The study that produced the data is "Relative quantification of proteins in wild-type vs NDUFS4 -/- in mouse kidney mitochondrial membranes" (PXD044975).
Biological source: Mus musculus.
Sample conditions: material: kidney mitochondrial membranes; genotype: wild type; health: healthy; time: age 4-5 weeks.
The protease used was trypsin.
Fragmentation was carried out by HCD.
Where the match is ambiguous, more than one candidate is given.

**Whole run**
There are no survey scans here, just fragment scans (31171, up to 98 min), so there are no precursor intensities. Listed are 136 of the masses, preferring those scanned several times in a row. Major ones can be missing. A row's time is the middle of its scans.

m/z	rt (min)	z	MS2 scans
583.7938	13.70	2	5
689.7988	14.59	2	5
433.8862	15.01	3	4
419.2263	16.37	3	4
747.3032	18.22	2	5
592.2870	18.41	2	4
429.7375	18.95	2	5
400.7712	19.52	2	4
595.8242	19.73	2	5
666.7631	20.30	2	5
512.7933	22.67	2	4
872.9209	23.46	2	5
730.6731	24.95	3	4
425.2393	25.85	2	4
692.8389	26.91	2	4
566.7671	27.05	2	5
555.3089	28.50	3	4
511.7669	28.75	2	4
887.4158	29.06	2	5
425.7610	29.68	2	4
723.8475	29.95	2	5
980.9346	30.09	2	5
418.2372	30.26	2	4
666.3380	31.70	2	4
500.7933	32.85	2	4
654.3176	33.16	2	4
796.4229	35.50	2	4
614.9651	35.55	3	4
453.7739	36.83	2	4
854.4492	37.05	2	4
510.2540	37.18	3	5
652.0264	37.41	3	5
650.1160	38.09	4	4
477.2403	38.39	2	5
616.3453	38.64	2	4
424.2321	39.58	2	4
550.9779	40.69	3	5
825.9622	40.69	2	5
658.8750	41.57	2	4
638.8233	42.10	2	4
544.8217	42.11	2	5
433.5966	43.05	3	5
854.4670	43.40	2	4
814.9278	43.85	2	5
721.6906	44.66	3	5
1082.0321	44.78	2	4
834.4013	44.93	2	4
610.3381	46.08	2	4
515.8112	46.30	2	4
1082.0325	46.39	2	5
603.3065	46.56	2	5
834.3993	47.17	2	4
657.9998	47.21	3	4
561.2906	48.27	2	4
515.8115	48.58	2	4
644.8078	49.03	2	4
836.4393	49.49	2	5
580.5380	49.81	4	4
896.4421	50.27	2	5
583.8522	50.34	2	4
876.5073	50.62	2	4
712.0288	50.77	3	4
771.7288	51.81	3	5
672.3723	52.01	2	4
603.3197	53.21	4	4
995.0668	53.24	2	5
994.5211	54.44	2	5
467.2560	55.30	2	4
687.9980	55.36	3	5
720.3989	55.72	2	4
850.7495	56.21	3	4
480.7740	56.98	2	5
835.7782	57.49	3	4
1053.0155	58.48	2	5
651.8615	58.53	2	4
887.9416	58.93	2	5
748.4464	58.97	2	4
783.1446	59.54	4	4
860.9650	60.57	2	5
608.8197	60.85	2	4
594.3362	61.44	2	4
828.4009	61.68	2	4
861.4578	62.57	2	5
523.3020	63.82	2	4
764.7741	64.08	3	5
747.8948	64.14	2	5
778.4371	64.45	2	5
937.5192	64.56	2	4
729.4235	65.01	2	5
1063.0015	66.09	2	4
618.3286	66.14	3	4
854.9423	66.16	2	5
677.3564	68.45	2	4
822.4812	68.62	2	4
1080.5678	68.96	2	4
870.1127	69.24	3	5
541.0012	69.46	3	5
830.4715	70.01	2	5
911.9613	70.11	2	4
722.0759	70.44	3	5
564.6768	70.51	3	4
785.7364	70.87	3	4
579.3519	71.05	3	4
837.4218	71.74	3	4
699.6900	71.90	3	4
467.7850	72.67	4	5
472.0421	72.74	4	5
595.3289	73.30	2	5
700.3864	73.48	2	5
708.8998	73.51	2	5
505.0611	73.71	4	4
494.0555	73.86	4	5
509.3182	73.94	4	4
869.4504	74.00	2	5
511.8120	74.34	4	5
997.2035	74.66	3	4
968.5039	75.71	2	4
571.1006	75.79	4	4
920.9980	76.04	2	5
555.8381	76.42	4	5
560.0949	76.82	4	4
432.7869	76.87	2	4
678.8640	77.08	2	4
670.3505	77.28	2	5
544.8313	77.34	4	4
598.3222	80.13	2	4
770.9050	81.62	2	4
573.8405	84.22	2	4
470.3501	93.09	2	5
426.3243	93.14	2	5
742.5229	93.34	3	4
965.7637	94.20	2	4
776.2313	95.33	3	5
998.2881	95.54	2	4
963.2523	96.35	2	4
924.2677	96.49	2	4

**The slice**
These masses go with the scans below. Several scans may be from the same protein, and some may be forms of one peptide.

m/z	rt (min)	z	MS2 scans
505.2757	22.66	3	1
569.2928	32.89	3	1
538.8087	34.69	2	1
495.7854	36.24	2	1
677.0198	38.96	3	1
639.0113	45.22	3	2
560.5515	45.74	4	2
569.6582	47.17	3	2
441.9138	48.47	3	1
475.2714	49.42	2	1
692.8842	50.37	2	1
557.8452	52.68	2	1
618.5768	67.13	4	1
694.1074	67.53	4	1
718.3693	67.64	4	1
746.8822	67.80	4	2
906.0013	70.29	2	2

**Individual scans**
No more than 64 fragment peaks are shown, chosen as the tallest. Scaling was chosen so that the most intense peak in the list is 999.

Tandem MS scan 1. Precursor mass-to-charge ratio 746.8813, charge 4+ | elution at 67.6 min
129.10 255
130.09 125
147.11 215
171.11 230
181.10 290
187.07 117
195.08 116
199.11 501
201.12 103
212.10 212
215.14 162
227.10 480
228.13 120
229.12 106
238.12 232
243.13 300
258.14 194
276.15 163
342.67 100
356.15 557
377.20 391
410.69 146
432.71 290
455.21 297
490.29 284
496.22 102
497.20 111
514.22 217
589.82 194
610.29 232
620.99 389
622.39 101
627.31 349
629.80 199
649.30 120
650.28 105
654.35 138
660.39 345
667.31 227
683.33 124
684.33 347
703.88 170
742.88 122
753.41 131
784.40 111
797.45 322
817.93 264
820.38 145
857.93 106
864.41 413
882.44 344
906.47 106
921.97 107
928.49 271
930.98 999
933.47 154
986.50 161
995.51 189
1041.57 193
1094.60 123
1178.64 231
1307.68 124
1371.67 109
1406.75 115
Fragment assignments:
m/z 129.10: y1-H2O
m/z 130.09: y1-NH3
m/z 147.11: y1
m/z 171.11: LG internal
m/z 181.10: PT-H2O internal
m/z 195.08: b2-NH3
m/z 199.11: PT internal
m/z 201.12: EV-CO internal
m/z 212.10: b2
m/z 215.14: TL internal
m/z 227.10: EP internal
m/z 228.13: NL internal
m/z 229.12: EV internal
m/z 243.13: LE internal
m/z 258.14: y2-H2O
m/z 276.15: y2
m/z 356.15: EPE internal
m/z 377.20: y3
m/z 455.21: PEEV internal
m/z 490.29: y4
m/z 496.22: b5-H2O
m/z 497.20: b5-NH3
m/z 514.22: b5
m/z 589.82: y10^2
m/z 610.29: b6-NH3
m/z 620.99: y16^3
m/z 627.31: b6
m/z 654.35: y11^2
m/z 660.39: y6
m/z 667.31: b7-NH3
m/z 683.33: PEEVVE internal
m/z 684.33: b7
m/z 703.88: y12^2
m/z 753.41: y13^2
m/z 797.45: y7
m/z 817.93: y14^2
m/z 864.41: b9-H2O
m/z 882.44: b9
m/z 921.97: y16-H2O^2
m/z 928.49: y8
m/z 930.98: y16^2
m/z 986.50: y17-H2O^2
m/z 995.51: b10
m/z 1041.57: y9
m/z 1178.64: y10
m/z 1307.68: y11
m/z 1406.75: y12
Plausible peptides:
1) NPSTNLGPTLEPEEVVEHLMHGILTEK (prob. 99%)

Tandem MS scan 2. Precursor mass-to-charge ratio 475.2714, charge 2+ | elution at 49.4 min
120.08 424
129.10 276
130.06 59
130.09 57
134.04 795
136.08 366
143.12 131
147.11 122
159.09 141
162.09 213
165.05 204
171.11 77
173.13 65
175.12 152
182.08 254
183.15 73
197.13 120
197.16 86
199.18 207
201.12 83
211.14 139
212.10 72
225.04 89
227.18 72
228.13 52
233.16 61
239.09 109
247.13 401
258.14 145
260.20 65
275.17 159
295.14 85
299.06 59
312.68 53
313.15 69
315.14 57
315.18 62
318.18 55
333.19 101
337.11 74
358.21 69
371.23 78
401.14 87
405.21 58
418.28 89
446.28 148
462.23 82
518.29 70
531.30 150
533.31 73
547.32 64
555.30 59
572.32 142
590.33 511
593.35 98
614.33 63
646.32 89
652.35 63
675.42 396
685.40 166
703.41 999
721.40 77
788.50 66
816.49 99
Fragment assignments:
m/z 120.08: Imm-F
m/z 134.04: y1
m/z 143.12: GL-CO internal
m/z 171.11: GL internal
m/z 173.13: LS-CO internal
m/z 199.18: LL-CO internal
m/z 201.12: LS internal
m/z 227.18: LL internal
m/z 247.13: y2
m/z 258.14: LSG internal
m/z 315.18: b3-H2O
m/z 318.18: GFL internal
m/z 333.19: b3
m/z 371.23: LSGL internal
m/z 405.21: GFLS internal
m/z 418.28: a4
m/z 446.28: b4
m/z 533.31: b5
m/z 572.32: b6-H2O
m/z 590.33: b6
m/z 675.42: a7
m/z 685.40: b7-H2O
m/z 703.41: b7
m/z 788.50: a8
m/z 816.49: b8
Plausible peptides:
1) KGFLSGLLD (prob. 99%)

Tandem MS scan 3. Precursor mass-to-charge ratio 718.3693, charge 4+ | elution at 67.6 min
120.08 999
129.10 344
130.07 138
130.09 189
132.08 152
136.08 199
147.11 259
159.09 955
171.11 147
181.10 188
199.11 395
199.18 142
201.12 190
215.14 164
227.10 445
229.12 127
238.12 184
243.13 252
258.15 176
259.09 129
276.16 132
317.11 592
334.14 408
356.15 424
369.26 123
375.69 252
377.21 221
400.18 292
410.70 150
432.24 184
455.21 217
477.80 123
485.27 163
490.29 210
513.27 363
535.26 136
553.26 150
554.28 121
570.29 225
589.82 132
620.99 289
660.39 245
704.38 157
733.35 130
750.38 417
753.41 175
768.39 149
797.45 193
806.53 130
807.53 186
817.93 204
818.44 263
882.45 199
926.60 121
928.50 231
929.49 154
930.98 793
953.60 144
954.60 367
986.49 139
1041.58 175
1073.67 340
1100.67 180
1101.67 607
Against scan 1, the neutral mass is about 114.05 Da lighter. The peaks in common include that scan's y7, y8, y9, y10^2, y13^2, y14^2, y16^2 and y16^3. Moved by the same mass: that scan's b5 to 400.18 (b4 here), b6 to 513.27 (b5 here), b7 to 570.29 (b6 here), b9 to 768.39 (b8 here).
Fragment assignments:
m/z 129.10: y1-H2O
m/z 130.09: y1-NH3
m/z 147.11: y1
m/z 258.15: a3
m/z 276.16: y2
m/z 356.15: EPE internal
m/z 377.21: y3
m/z 400.18: b4
m/z 455.21: PEEV internal
m/z 485.27: a5
m/z 490.29: y4
m/z 513.27: b5
m/z 553.26: b6-NH3
m/z 570.29: b6
m/z 589.82: y10^2
m/z 620.99: y16^3
m/z 660.39: y6
m/z 750.38: b8-H2O
m/z 753.41: y13^2
m/z 768.39: b8
m/z 797.45: y7
m/z 817.93: y14^2
m/z 818.44: y14^2+i
m/z 882.45: y15^2
m/z 928.50: y8
m/z 930.98: y16^2
m/z 986.49: y17-H2O^2
m/z 1041.58: y9
Plausible peptides:
1) PSTNLGPTLEPEEVVEHLMHGILTEK (prob. 98%)

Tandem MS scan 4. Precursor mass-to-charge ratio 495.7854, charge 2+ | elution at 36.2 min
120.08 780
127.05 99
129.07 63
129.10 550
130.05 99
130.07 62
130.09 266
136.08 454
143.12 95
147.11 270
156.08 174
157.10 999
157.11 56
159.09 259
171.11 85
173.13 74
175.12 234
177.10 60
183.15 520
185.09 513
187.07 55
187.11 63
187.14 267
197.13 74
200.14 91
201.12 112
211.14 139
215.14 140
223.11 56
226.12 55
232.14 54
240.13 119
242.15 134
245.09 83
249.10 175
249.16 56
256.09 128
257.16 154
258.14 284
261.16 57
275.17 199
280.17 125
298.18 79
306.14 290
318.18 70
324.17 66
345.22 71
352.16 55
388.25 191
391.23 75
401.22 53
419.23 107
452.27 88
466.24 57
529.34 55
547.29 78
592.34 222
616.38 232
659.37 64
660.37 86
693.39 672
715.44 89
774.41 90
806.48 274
Fragment assignments:
m/z 120.08: Imm-F
m/z 129.10: y1-H2O
m/z 130.09: y1-NH3
m/z 147.11: y1
m/z 157.10: a2
m/z 183.15: PI-CO internal
m/z 185.09: b2
m/z 187.14: IT-CO internal
m/z 197.13: IT-H2O internal
m/z 211.14: PI internal
m/z 215.14: IT internal
m/z 242.15: LQ internal
m/z 257.16: y2-H2O
m/z 258.14: y2-NH3
m/z 261.16: FL internal
m/z 275.17: y2
m/z 280.17: b3-H2O
m/z 298.18: b3
m/z 306.14: TGF internal
m/z 318.18: GFL internal
m/z 388.25: y3
m/z 419.23: ITGF internal
m/z 452.27: y8^2
m/z 592.34: y5
m/z 693.39: y6
m/z 806.48: y7
Plausible peptides:
1) SPITGFLQK (prob. 99%)

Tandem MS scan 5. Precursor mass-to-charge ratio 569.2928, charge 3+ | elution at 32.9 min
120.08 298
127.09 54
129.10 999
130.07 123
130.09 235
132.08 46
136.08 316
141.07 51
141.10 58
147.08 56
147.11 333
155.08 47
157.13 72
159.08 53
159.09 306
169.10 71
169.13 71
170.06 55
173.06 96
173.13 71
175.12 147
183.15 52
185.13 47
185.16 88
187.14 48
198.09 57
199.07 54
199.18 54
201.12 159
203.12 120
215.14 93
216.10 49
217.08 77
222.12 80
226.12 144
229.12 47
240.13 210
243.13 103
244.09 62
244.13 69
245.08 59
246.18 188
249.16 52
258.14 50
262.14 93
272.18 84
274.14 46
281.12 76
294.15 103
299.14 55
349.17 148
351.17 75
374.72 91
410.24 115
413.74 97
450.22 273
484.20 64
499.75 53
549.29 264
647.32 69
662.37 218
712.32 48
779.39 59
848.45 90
Fragment assignments:
m/z 129.10: y1-H2O
m/z 130.09: y1-NH3
m/z 147.11: y1
m/z 159.09: Imm-W
m/z 240.13: b2-H2O
m/z 244.13: y2-H2O
m/z 258.14: b2
m/z 262.14: y2
m/z 349.17: y3
m/z 450.22: y4
m/z 484.20: b4-H2O
m/z 549.29: y5
m/z 662.37: y6
m/z 712.32: b6-H2O
m/z 848.45: y7
Plausible peptides:
1) EKEDLDKWIVTSDK (prob. 99%)

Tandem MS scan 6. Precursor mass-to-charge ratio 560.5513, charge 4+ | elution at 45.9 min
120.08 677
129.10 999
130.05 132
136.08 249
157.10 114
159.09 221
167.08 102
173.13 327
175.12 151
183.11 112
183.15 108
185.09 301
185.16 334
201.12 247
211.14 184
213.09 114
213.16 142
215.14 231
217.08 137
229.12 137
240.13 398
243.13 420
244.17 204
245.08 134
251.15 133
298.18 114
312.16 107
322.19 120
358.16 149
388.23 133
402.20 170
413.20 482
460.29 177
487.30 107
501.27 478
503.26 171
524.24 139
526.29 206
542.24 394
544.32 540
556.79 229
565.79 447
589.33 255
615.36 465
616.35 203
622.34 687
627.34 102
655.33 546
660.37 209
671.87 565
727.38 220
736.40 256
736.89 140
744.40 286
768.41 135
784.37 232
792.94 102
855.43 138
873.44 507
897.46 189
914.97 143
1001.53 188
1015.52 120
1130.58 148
Fragment assignments:
m/z 129.10: y1-H2O
m/z 157.10: PS-CO internal
m/z 167.08: PS-H2O internal
m/z 173.13: SL-CO internal
m/z 183.11: SL-H2O internal
m/z 183.15: a2
m/z 185.09: PS internal
m/z 185.16: VI-CO internal
m/z 201.12: SL internal
m/z 211.14: b2
m/z 213.16: VI internal
m/z 215.14: EL-CO internal
m/z 217.08: DE-CO internal
m/z 229.12: LD internal
m/z 243.13: EL internal
m/z 244.17: y2
m/z 245.08: DE internal
m/z 298.18: b3
m/z 358.16: LDE internal
m/z 413.20: PSLD internal
m/z 487.30: y4
m/z 501.27: y9^2
m/z 526.29: b5
m/z 542.24: PSLDE internal
m/z 544.32: y5
m/z 556.79: y10-H2O^2
m/z 565.79: y10^2
m/z 615.36: y6
m/z 622.34: y11^2
m/z 655.33: b6
m/z 671.87: y12^2
m/z 736.40: y13^2
m/z 744.40: y7
m/z 768.41: b7
m/z 792.94: y14^2
m/z 855.43: y8-H2O
m/z 873.44: y8
m/z 897.46: b8
m/z 914.97: y16^2
m/z 1001.53: y9
m/z 1130.58: y10
Plausible peptides:
1) IPSLDELEVIEKEEAGSRPK (prob. 99%)

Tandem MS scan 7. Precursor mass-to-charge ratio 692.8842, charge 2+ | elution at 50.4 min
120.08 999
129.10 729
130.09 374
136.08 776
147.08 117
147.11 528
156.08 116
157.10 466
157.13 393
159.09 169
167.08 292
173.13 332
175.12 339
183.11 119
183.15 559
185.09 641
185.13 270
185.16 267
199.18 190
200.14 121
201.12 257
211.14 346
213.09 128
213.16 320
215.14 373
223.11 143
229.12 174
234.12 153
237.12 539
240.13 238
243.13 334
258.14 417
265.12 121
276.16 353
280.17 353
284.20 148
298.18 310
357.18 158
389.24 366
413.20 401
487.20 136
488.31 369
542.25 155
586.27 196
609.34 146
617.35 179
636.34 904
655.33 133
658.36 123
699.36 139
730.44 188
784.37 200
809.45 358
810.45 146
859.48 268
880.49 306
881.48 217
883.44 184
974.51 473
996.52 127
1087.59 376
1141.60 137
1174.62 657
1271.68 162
Against scan 6, the neutral mass is about 854.42 Da lighter. Recurring here: scan 6's b2, b3 and b6. Moved by the same mass: that scan's y9 to 147.11 (y1 here), y10 to 276.16 (y2 here).
Fragment assignments:
m/z 129.10: y1-H2O
m/z 130.09: y1-NH3
m/z 147.11: y1
m/z 183.15: a2
m/z 211.14: b2
m/z 258.14: y2-H2O
m/z 276.16: y2
m/z 280.17: b3-H2O
m/z 298.18: b3
m/z 389.24: y3
m/z 413.20: PSLD internal
m/z 487.20: DELE internal
m/z 488.31: y4
m/z 542.25: PSLDE internal
m/z 617.35: y5
m/z 636.34: y11^2
m/z 655.33: b6
m/z 730.44: y6
m/z 859.48: y7
m/z 974.51: y8
m/z 996.52: b9
m/z 1087.59: y9
m/z 1174.62: y10
m/z 1271.68: y11
Plausible peptides:
1) IPSLDELEVIEK (prob. 99%)
Another precursor seems to contribute: LENFASLSALYR/2 at m/z 692.37, with y1 175.12, b2 243.13, b3 357.18, y5 609.34, y7 809.45, y8 880.49, y10 1141.60

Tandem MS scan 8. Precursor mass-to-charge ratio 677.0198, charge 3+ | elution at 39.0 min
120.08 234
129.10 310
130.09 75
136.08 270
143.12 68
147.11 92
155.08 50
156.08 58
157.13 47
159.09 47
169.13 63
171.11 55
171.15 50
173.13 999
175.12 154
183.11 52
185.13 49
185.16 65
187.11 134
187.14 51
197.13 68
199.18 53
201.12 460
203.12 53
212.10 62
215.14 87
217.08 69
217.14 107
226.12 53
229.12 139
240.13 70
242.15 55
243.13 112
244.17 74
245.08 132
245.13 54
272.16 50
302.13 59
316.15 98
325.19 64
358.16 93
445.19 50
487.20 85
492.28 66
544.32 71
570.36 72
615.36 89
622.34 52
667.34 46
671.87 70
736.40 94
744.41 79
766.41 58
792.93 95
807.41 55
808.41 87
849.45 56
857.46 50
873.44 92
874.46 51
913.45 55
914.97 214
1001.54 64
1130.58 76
Against scan 6, the neutral mass is about 210.14 Da lighter. Shared peaks include that scan's y8, y9, y10, y11^2, y12^2, y13^2, y14^2 and y16^2. Shifted by that mass: scan 6's b5 to 316.15 (b3 here), b6 to 445.19 (b4 here).
Fragment assignments:
m/z 129.10: y1-H2O
m/z 130.09: y1-NH3
m/z 147.11: y1
m/z 173.13: a2
m/z 183.11: b2-H2O
m/z 201.12: b2
m/z 215.14: EL-CO internal
m/z 217.08: DE-CO internal
m/z 229.12: LD internal
m/z 243.13: EL internal
m/z 244.17: y2
m/z 245.08: DE internal
m/z 316.15: b3
m/z 358.16: LDE internal
m/z 445.19: b4
m/z 487.20: DELE internal
m/z 544.32: y5
m/z 615.36: y6
m/z 622.34: y11^2
m/z 671.87: y12^2
m/z 736.40: y13^2
m/z 744.41: y7
m/z 792.93: y14^2
m/z 857.46: y15^2
m/z 873.44: y8
m/z 914.97: y16^2
m/z 1001.54: y9
m/z 1130.58: y10
Plausible peptides:
1) SLDELEVIEKEEAGSRPK (prob. 99%)

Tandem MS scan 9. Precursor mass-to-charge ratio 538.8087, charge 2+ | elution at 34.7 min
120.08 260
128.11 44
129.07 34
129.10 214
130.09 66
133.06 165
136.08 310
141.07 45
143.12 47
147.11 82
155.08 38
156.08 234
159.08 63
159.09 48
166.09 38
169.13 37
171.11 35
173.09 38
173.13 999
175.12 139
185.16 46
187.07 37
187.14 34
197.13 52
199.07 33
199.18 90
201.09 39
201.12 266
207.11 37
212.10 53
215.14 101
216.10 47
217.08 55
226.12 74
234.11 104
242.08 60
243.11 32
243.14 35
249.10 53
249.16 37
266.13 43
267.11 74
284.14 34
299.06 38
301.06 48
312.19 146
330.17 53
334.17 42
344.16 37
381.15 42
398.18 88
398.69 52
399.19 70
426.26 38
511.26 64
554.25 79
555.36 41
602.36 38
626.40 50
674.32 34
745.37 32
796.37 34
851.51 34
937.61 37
Fragment assignments:
m/z 120.08: Imm-F
m/z 133.06: y1
m/z 216.10: y2-H2O
m/z 217.08: y2-NH3
m/z 226.12: b2-NH3
m/z 234.11: y2
m/z 344.16: y4-H2O
m/z 602.36: b5
Plausible peptides:
1) KNVFIIGATN (prob. 65%)

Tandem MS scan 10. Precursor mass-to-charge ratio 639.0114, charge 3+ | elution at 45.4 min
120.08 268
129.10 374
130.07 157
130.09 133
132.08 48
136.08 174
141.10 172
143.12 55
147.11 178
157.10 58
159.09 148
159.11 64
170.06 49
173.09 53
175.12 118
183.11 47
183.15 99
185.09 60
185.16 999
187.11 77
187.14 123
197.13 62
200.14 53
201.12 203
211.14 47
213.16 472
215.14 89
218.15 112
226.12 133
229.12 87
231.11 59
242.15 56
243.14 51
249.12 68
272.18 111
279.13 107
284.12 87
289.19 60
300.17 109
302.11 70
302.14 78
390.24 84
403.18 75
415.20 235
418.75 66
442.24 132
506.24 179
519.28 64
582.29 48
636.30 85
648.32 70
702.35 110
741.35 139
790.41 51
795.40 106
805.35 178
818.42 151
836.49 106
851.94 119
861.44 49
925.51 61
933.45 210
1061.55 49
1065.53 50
Fragment assignments:
m/z 129.10: y1-H2O
m/z 130.09: y1-NH3
m/z 147.11: y1
m/z 159.09: Imm-W
m/z 173.09: TA internal
m/z 185.16: a2
m/z 187.11: y4-NH3^2
m/z 200.14: y2-H2O
m/z 201.12: y2-NH3
m/z 213.16: b2
m/z 218.15: y2
m/z 229.12: DI internal
m/z 243.14: NK internal
m/z 272.18: LW-CO internal
m/z 284.12: ETA-H2O internal
m/z 289.19: y3
m/z 300.17: LW internal
m/z 302.11: WD internal
m/z 302.14: ETA internal
m/z 390.24: y4
m/z 415.20: LWD internal
m/z 519.28: y5
m/z 648.32: y6
m/z 702.35: y13^2
m/z 795.40: y14^2
m/z 818.42: y8
m/z 851.94: y15^2
m/z 933.45: y9
m/z 1061.55: y10
Plausible peptides:
1) LVLWDINKN[+0.9840]GIEETAAK (prob. 99%)

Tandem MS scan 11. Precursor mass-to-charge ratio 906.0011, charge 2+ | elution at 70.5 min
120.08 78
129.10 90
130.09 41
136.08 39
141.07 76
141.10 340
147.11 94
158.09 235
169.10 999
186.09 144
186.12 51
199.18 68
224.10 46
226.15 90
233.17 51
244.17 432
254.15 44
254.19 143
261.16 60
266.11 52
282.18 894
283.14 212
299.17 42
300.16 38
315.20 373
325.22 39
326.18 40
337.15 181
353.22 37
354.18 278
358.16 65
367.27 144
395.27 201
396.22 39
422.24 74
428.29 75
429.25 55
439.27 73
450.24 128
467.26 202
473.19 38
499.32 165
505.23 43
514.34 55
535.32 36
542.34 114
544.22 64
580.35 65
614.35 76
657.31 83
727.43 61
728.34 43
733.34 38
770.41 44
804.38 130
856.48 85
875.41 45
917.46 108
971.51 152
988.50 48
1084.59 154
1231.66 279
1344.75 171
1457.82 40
Fragment assignments:
m/z 120.08: Imm-F
m/z 129.10: y1-H2O
m/z 130.09: y1-NH3
m/z 141.10: AP-CO internal
m/z 147.11: y1
m/z 158.09: a2
m/z 169.10: AP internal
m/z 186.09: b2
m/z 226.15: y2-H2O
m/z 233.17: IF-CO internal
m/z 244.17: y2
m/z 261.16: IF internal
m/z 266.11: b3-NH3
m/z 282.18: PAI internal
m/z 283.14: b3
m/z 300.16: LDA internal
m/z 315.20: y3
m/z 326.18: a4
m/z 337.15: b4-NH3
m/z 353.22: APAI internal
m/z 354.18: b4
m/z 358.16: IDE internal
m/z 395.27: PAII internal
m/z 428.29: y4
m/z 439.27: a5
m/z 450.24: b5-NH3
m/z 467.26: b5
m/z 473.19: DELD internal
m/z 499.32: y5
m/z 505.23: FIDE internal
m/z 580.35: b6
m/z 614.35: y6
m/z 727.43: y7
m/z 856.48: y8
m/z 971.51: y9
m/z 1231.66: y11
m/z 1344.75: y12
m/z 1457.82: y13
Plausible peptides:
1) NAPAIIFIDELDAIAPK (prob. 99%)

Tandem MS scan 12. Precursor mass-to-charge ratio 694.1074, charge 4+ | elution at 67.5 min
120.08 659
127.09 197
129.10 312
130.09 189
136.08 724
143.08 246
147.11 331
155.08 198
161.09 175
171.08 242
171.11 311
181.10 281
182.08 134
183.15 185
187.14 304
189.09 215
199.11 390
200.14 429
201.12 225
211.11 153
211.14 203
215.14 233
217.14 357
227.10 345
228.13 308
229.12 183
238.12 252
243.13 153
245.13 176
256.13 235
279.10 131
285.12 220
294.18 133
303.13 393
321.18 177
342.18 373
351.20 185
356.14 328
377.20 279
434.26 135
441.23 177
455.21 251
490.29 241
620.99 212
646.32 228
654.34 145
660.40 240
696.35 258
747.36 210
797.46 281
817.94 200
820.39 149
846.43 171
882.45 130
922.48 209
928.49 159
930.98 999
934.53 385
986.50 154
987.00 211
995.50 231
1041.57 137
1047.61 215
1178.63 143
Compared with scan 3, the neutral mass is about 97.05 Da lighter. Recurring here: scan 3's y6, y7, y8, y9, y14^2, y15^2, y16^2 and y16^3. Moved by the same mass: scan 3's b4 to 303.13 (b3 here).
Fragment assignments:
m/z 129.10: y1-H2O
m/z 130.09: y1-NH3
m/z 147.11: y1
m/z 161.09: a2
m/z 171.08: b2-H2O
m/z 189.09: b2
m/z 238.12: GPT-H2O internal
m/z 256.13: GPT internal
m/z 285.12: b3-H2O
m/z 303.13: b3
m/z 356.14: EPE internal
m/z 377.20: y3
m/z 441.23: PTLE internal
m/z 455.21: PEEV internal
m/z 490.29: y4
m/z 620.99: y16^3
m/z 654.34: y11^2
m/z 660.40: y6
m/z 797.46: y7
m/z 817.94: y14^2
m/z 882.45: y15^2
m/z 922.48: y16-NH3^2
m/z 928.49: y8
m/z 930.98: y16^2
m/z 986.50: y17-H2O^2
m/z 987.00: y17-H2O^2+i
m/z 995.50: y17^2
m/z 1041.57: y9
m/z 1178.63: y10
Plausible peptides:
1) STNLGPTLEPEEVVEHLMHGILTEK (prob. 99%)

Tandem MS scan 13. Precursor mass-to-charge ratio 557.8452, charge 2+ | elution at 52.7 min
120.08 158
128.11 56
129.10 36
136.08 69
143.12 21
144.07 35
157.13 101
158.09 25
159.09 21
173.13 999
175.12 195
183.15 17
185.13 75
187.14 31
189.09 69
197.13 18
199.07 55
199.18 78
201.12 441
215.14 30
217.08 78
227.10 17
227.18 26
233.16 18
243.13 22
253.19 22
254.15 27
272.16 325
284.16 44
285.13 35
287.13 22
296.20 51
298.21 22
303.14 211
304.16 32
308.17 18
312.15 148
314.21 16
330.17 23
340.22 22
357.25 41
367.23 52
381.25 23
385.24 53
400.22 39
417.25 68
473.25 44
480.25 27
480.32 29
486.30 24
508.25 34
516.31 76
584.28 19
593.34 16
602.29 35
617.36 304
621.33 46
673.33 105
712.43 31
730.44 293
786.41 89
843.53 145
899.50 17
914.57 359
Fragment assignments:
m/z 157.13: IA-CO internal
m/z 158.09: y1-NH3
m/z 173.13: a2
m/z 175.12: y1
m/z 185.13: IA internal
m/z 187.14: LT-CO internal
m/z 197.13: LT-H2O internal
m/z 199.18: LL-CO internal
m/z 201.12: b2
m/z 215.14: LT internal
m/z 227.18: LL internal
m/z 243.13: LE internal
m/z 254.15: b3-H2O
m/z 272.16: b3
m/z 287.13: y2-NH3
m/z 296.20: LTV-H2O internal
m/z 298.21: IAL internal
m/z 304.16: y2
m/z 314.21: LTV internal
m/z 357.25: a4
m/z 367.23: b4-H2O
m/z 385.24: b4
m/z 400.22: y3-NH3
m/z 417.25: y3
m/z 480.32: b5-H2O
m/z 516.31: y4
m/z 617.36: y5
m/z 712.43: y6-H2O
m/z 730.44: y6
m/z 843.53: y7
m/z 914.57: y8
Plausible peptides:
1) SIALLTVLER (prob. 99%)

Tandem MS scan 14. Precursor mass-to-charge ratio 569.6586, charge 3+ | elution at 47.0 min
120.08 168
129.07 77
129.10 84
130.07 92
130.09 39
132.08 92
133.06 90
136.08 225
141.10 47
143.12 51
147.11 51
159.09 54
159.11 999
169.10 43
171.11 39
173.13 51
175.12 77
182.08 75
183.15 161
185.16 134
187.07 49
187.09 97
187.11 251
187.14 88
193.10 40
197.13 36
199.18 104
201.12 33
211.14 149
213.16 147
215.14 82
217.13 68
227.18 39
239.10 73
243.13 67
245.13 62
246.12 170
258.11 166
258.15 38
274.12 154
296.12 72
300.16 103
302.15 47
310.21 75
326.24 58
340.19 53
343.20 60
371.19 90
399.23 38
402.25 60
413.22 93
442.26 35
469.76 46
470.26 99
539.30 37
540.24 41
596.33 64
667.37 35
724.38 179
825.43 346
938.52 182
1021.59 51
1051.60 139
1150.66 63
Fragment assignments:
m/z 129.07: AG internal
m/z 143.12: VA-CO internal
m/z 159.11: a2
m/z 169.10: b2-H2O
m/z 171.11: VA internal
m/z 175.12: y1
m/z 185.16: IV-CO internal
m/z 187.07: GE internal
m/z 187.11: b2
m/z 187.14: IT-CO internal
m/z 197.13: IT-H2O internal
m/z 199.18: LI-CO internal
m/z 213.16: IV internal
m/z 215.14: IT internal
m/z 227.18: LI internal
m/z 243.13: EI internal
m/z 258.11: AGE internal
m/z 258.15: b3
m/z 300.16: GEI internal
m/z 326.24: IVL internal
m/z 343.20: ITGA internal
m/z 371.19: AGEI internal
m/z 399.23: GEIV internal
m/z 402.25: y4
m/z 413.22: y9^2
m/z 469.76: y10^2
m/z 539.30: y5
m/z 596.33: y6
m/z 667.37: y7
m/z 724.38: y8
m/z 825.43: y9
m/z 938.52: y10
m/z 1051.60: y11
m/z 1150.66: y12
Plausible peptides:
1) SVAGEIVLITGAGHGIGR (prob. 99%)

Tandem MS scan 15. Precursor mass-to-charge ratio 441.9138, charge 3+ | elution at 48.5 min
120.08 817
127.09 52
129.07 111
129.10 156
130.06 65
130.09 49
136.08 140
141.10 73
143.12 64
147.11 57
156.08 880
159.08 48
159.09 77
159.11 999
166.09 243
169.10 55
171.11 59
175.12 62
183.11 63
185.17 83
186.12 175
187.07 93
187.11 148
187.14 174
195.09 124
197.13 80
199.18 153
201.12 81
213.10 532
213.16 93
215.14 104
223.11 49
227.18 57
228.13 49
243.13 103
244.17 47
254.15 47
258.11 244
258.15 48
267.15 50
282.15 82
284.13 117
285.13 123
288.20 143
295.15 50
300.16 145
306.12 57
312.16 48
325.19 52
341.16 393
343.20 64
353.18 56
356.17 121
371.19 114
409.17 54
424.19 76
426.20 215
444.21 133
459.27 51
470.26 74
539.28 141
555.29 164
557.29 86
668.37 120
Compared with scan 14, this peptide measures about 383.23 Da lighter. Recurring here: scan 14's b2 and b3. Moved by the same mass: scan 14's y6 to 213.10 (y2 here), y7 to 284.13 (y3 here), y8 to 341.16 (y4 here), y10 to 555.29 (y6 here), y11 to 668.37 (y7 here).
Fragment assignments:
m/z 129.07: AG internal
m/z 143.12: VA-CO internal
m/z 156.08: y1
m/z 159.08: TG internal
m/z 159.11: a2
m/z 169.10: b2-H2O
m/z 171.11: VA internal
m/z 185.17: IV-CO internal
m/z 187.07: GE internal
m/z 187.11: b2
m/z 187.14: IT-CO internal
m/z 195.09: y2-H2O
m/z 197.13: IT-H2O internal
m/z 199.18: LI-CO internal
m/z 213.10: y2
m/z 213.16: IV internal
m/z 215.14: IT internal
m/z 227.18: LI internal
m/z 228.13: VAG internal
m/z 243.13: EI internal
m/z 258.11: AGE internal
m/z 258.15: b3
m/z 282.15: GEI-H2O internal
m/z 284.13: y3
m/z 300.16: GEI internal
m/z 341.16: y4
m/z 343.20: ITGA internal
m/z 371.19: AGEI internal
m/z 424.19: y5-H2O
m/z 426.20: b5-H2O
m/z 444.21: b5
m/z 539.28: b6-H2O
m/z 555.29: y6
m/z 557.29: b6
m/z 668.37: y7
Plausible peptides:
1) SVAGEIVLITGAGH (prob. 99%)

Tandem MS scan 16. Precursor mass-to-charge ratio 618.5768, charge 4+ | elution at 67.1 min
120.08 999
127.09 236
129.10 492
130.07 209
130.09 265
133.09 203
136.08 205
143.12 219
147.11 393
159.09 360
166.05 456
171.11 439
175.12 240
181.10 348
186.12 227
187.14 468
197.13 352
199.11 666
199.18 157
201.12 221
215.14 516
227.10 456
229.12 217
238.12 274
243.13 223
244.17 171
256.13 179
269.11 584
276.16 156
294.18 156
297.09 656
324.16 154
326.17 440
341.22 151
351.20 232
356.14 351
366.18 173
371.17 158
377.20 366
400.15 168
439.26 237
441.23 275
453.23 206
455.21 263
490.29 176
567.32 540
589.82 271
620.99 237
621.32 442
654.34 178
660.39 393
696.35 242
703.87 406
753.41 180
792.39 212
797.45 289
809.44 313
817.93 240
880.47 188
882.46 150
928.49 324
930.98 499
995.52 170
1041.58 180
Relative to scan 12, this peptide measures about 302.12 Da lighter. The peaks in common include scan 12's y8, y9, y11^2, y14^2, y15^2, y16^2, y16^3 and y17^2.
Fragment assignments:
m/z 129.10: y1-H2O
m/z 130.09: y1-NH3
m/z 143.12: a2
m/z 147.11: y1
m/z 171.11: b2
m/z 238.12: GPT-H2O internal
m/z 256.13: GPT internal
m/z 276.16: y2
m/z 351.20: b4-H2O
m/z 356.14: EPE internal
m/z 366.18: VEH internal
m/z 377.20: y3
m/z 441.23: PTLE internal
m/z 455.21: PEEV internal
m/z 490.29: y4
m/z 589.82: y10^2
m/z 620.99: y16^3
m/z 621.32: y16^3+i
m/z 654.34: y11^2
m/z 660.39: y6
m/z 703.87: y12^2
m/z 753.41: y13^2
m/z 797.45: y7
m/z 817.93: y14^2
m/z 882.46: y15^2
m/z 928.49: y8
m/z 930.98: y16^2
m/z 995.52: y17^2
m/z 1041.58: y9
Plausible peptides:
1) LGPTLEPEEVVEHLMHGILTEK (prob. 99%)

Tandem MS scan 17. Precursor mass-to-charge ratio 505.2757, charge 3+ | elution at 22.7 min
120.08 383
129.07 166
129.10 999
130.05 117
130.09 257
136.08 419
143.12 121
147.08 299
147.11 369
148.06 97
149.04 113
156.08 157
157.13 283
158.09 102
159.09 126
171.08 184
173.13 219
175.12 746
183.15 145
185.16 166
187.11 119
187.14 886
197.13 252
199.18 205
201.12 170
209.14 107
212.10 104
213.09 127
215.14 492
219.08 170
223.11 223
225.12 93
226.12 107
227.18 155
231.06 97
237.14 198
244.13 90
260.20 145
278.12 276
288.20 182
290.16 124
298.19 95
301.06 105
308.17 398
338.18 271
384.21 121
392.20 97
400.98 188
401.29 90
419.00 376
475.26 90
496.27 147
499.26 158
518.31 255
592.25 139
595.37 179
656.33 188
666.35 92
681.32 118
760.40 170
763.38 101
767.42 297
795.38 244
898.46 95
Fragment assignments:
m/z 120.08: Imm-F
m/z 157.13: a2
m/z 158.09: y1-NH3
m/z 175.12: y1
m/z 308.17: y4^2
m/z 499.26: prec-NH3^3
m/z 656.33: b6
m/z 898.46: b8
Plausible peptides:
1) AIRDEAIEHFRR picked at isotope +1 (prob. 30%)

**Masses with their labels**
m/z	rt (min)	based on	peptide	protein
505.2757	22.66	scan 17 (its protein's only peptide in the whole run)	AIRDEAIEHFRR picked at isotope +1 (only a guess)	Ndufaf1, if the peptide is right (rests on one peptide)
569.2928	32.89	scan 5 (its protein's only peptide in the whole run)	EKEDLDKWIVTSDK	Ndufaf1 (rests on one peptide)
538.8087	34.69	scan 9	KNVFIIGATN (uncertain)	Vcp, if the peptide is right
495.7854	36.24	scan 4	SPITGFLQK	Mcee
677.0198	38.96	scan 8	SLDELEVIEKEEAGSRPK	Slc6a19
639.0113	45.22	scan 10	LVLWDINKN[+0.9840]GIEETAAK	Hsd17b11
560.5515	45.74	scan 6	IPSLDELEVIEKEEAGSRPK	Slc6a19
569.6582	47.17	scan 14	SVAGEIVLITGAGHGIGR	Hsd17b11
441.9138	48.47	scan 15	SVAGEIVLITGAGH	Hsd17b11
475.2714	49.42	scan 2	KGFLSGLLD	Timm44
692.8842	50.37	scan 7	IPSLDELEVIEK	Slc6a19
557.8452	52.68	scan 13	SIALLTVLER	Hsd17b11
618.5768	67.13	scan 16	LGPTLEPEEVVEHLMHGILTEK	Hsd17b11
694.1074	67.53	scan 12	STNLGPTLEPEEVVEHLMHGILTEK	Hsd17b11
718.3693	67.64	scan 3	PSTNLGPTLEPEEVVEHLMHGILTEK	Hsd17b11
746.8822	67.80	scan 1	NPSTNLGPTLEPEEVVEHLMHGILTEK	Hsd17b11
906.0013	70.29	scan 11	NAPAIIFIDELDAIAPK	Vcp

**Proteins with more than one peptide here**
- Scans 1, 3, 10, 12, 13, 14, 15 and 16: 8 peptides of Estradiol 17-beta-dehydrogenase 11 (Hsd17b11, Q9EQ06). These scans cover residues 33-50, 63-79, 228-254 and 262-271 of its 298 residues.
- Scans 6, 7 and 8: 3 peptides of Sodium-dependent neutral amino acid transporter B(0)AT1 (Slc6a19, Q9D687). These scans cover residues 15-34 of its 634 residues.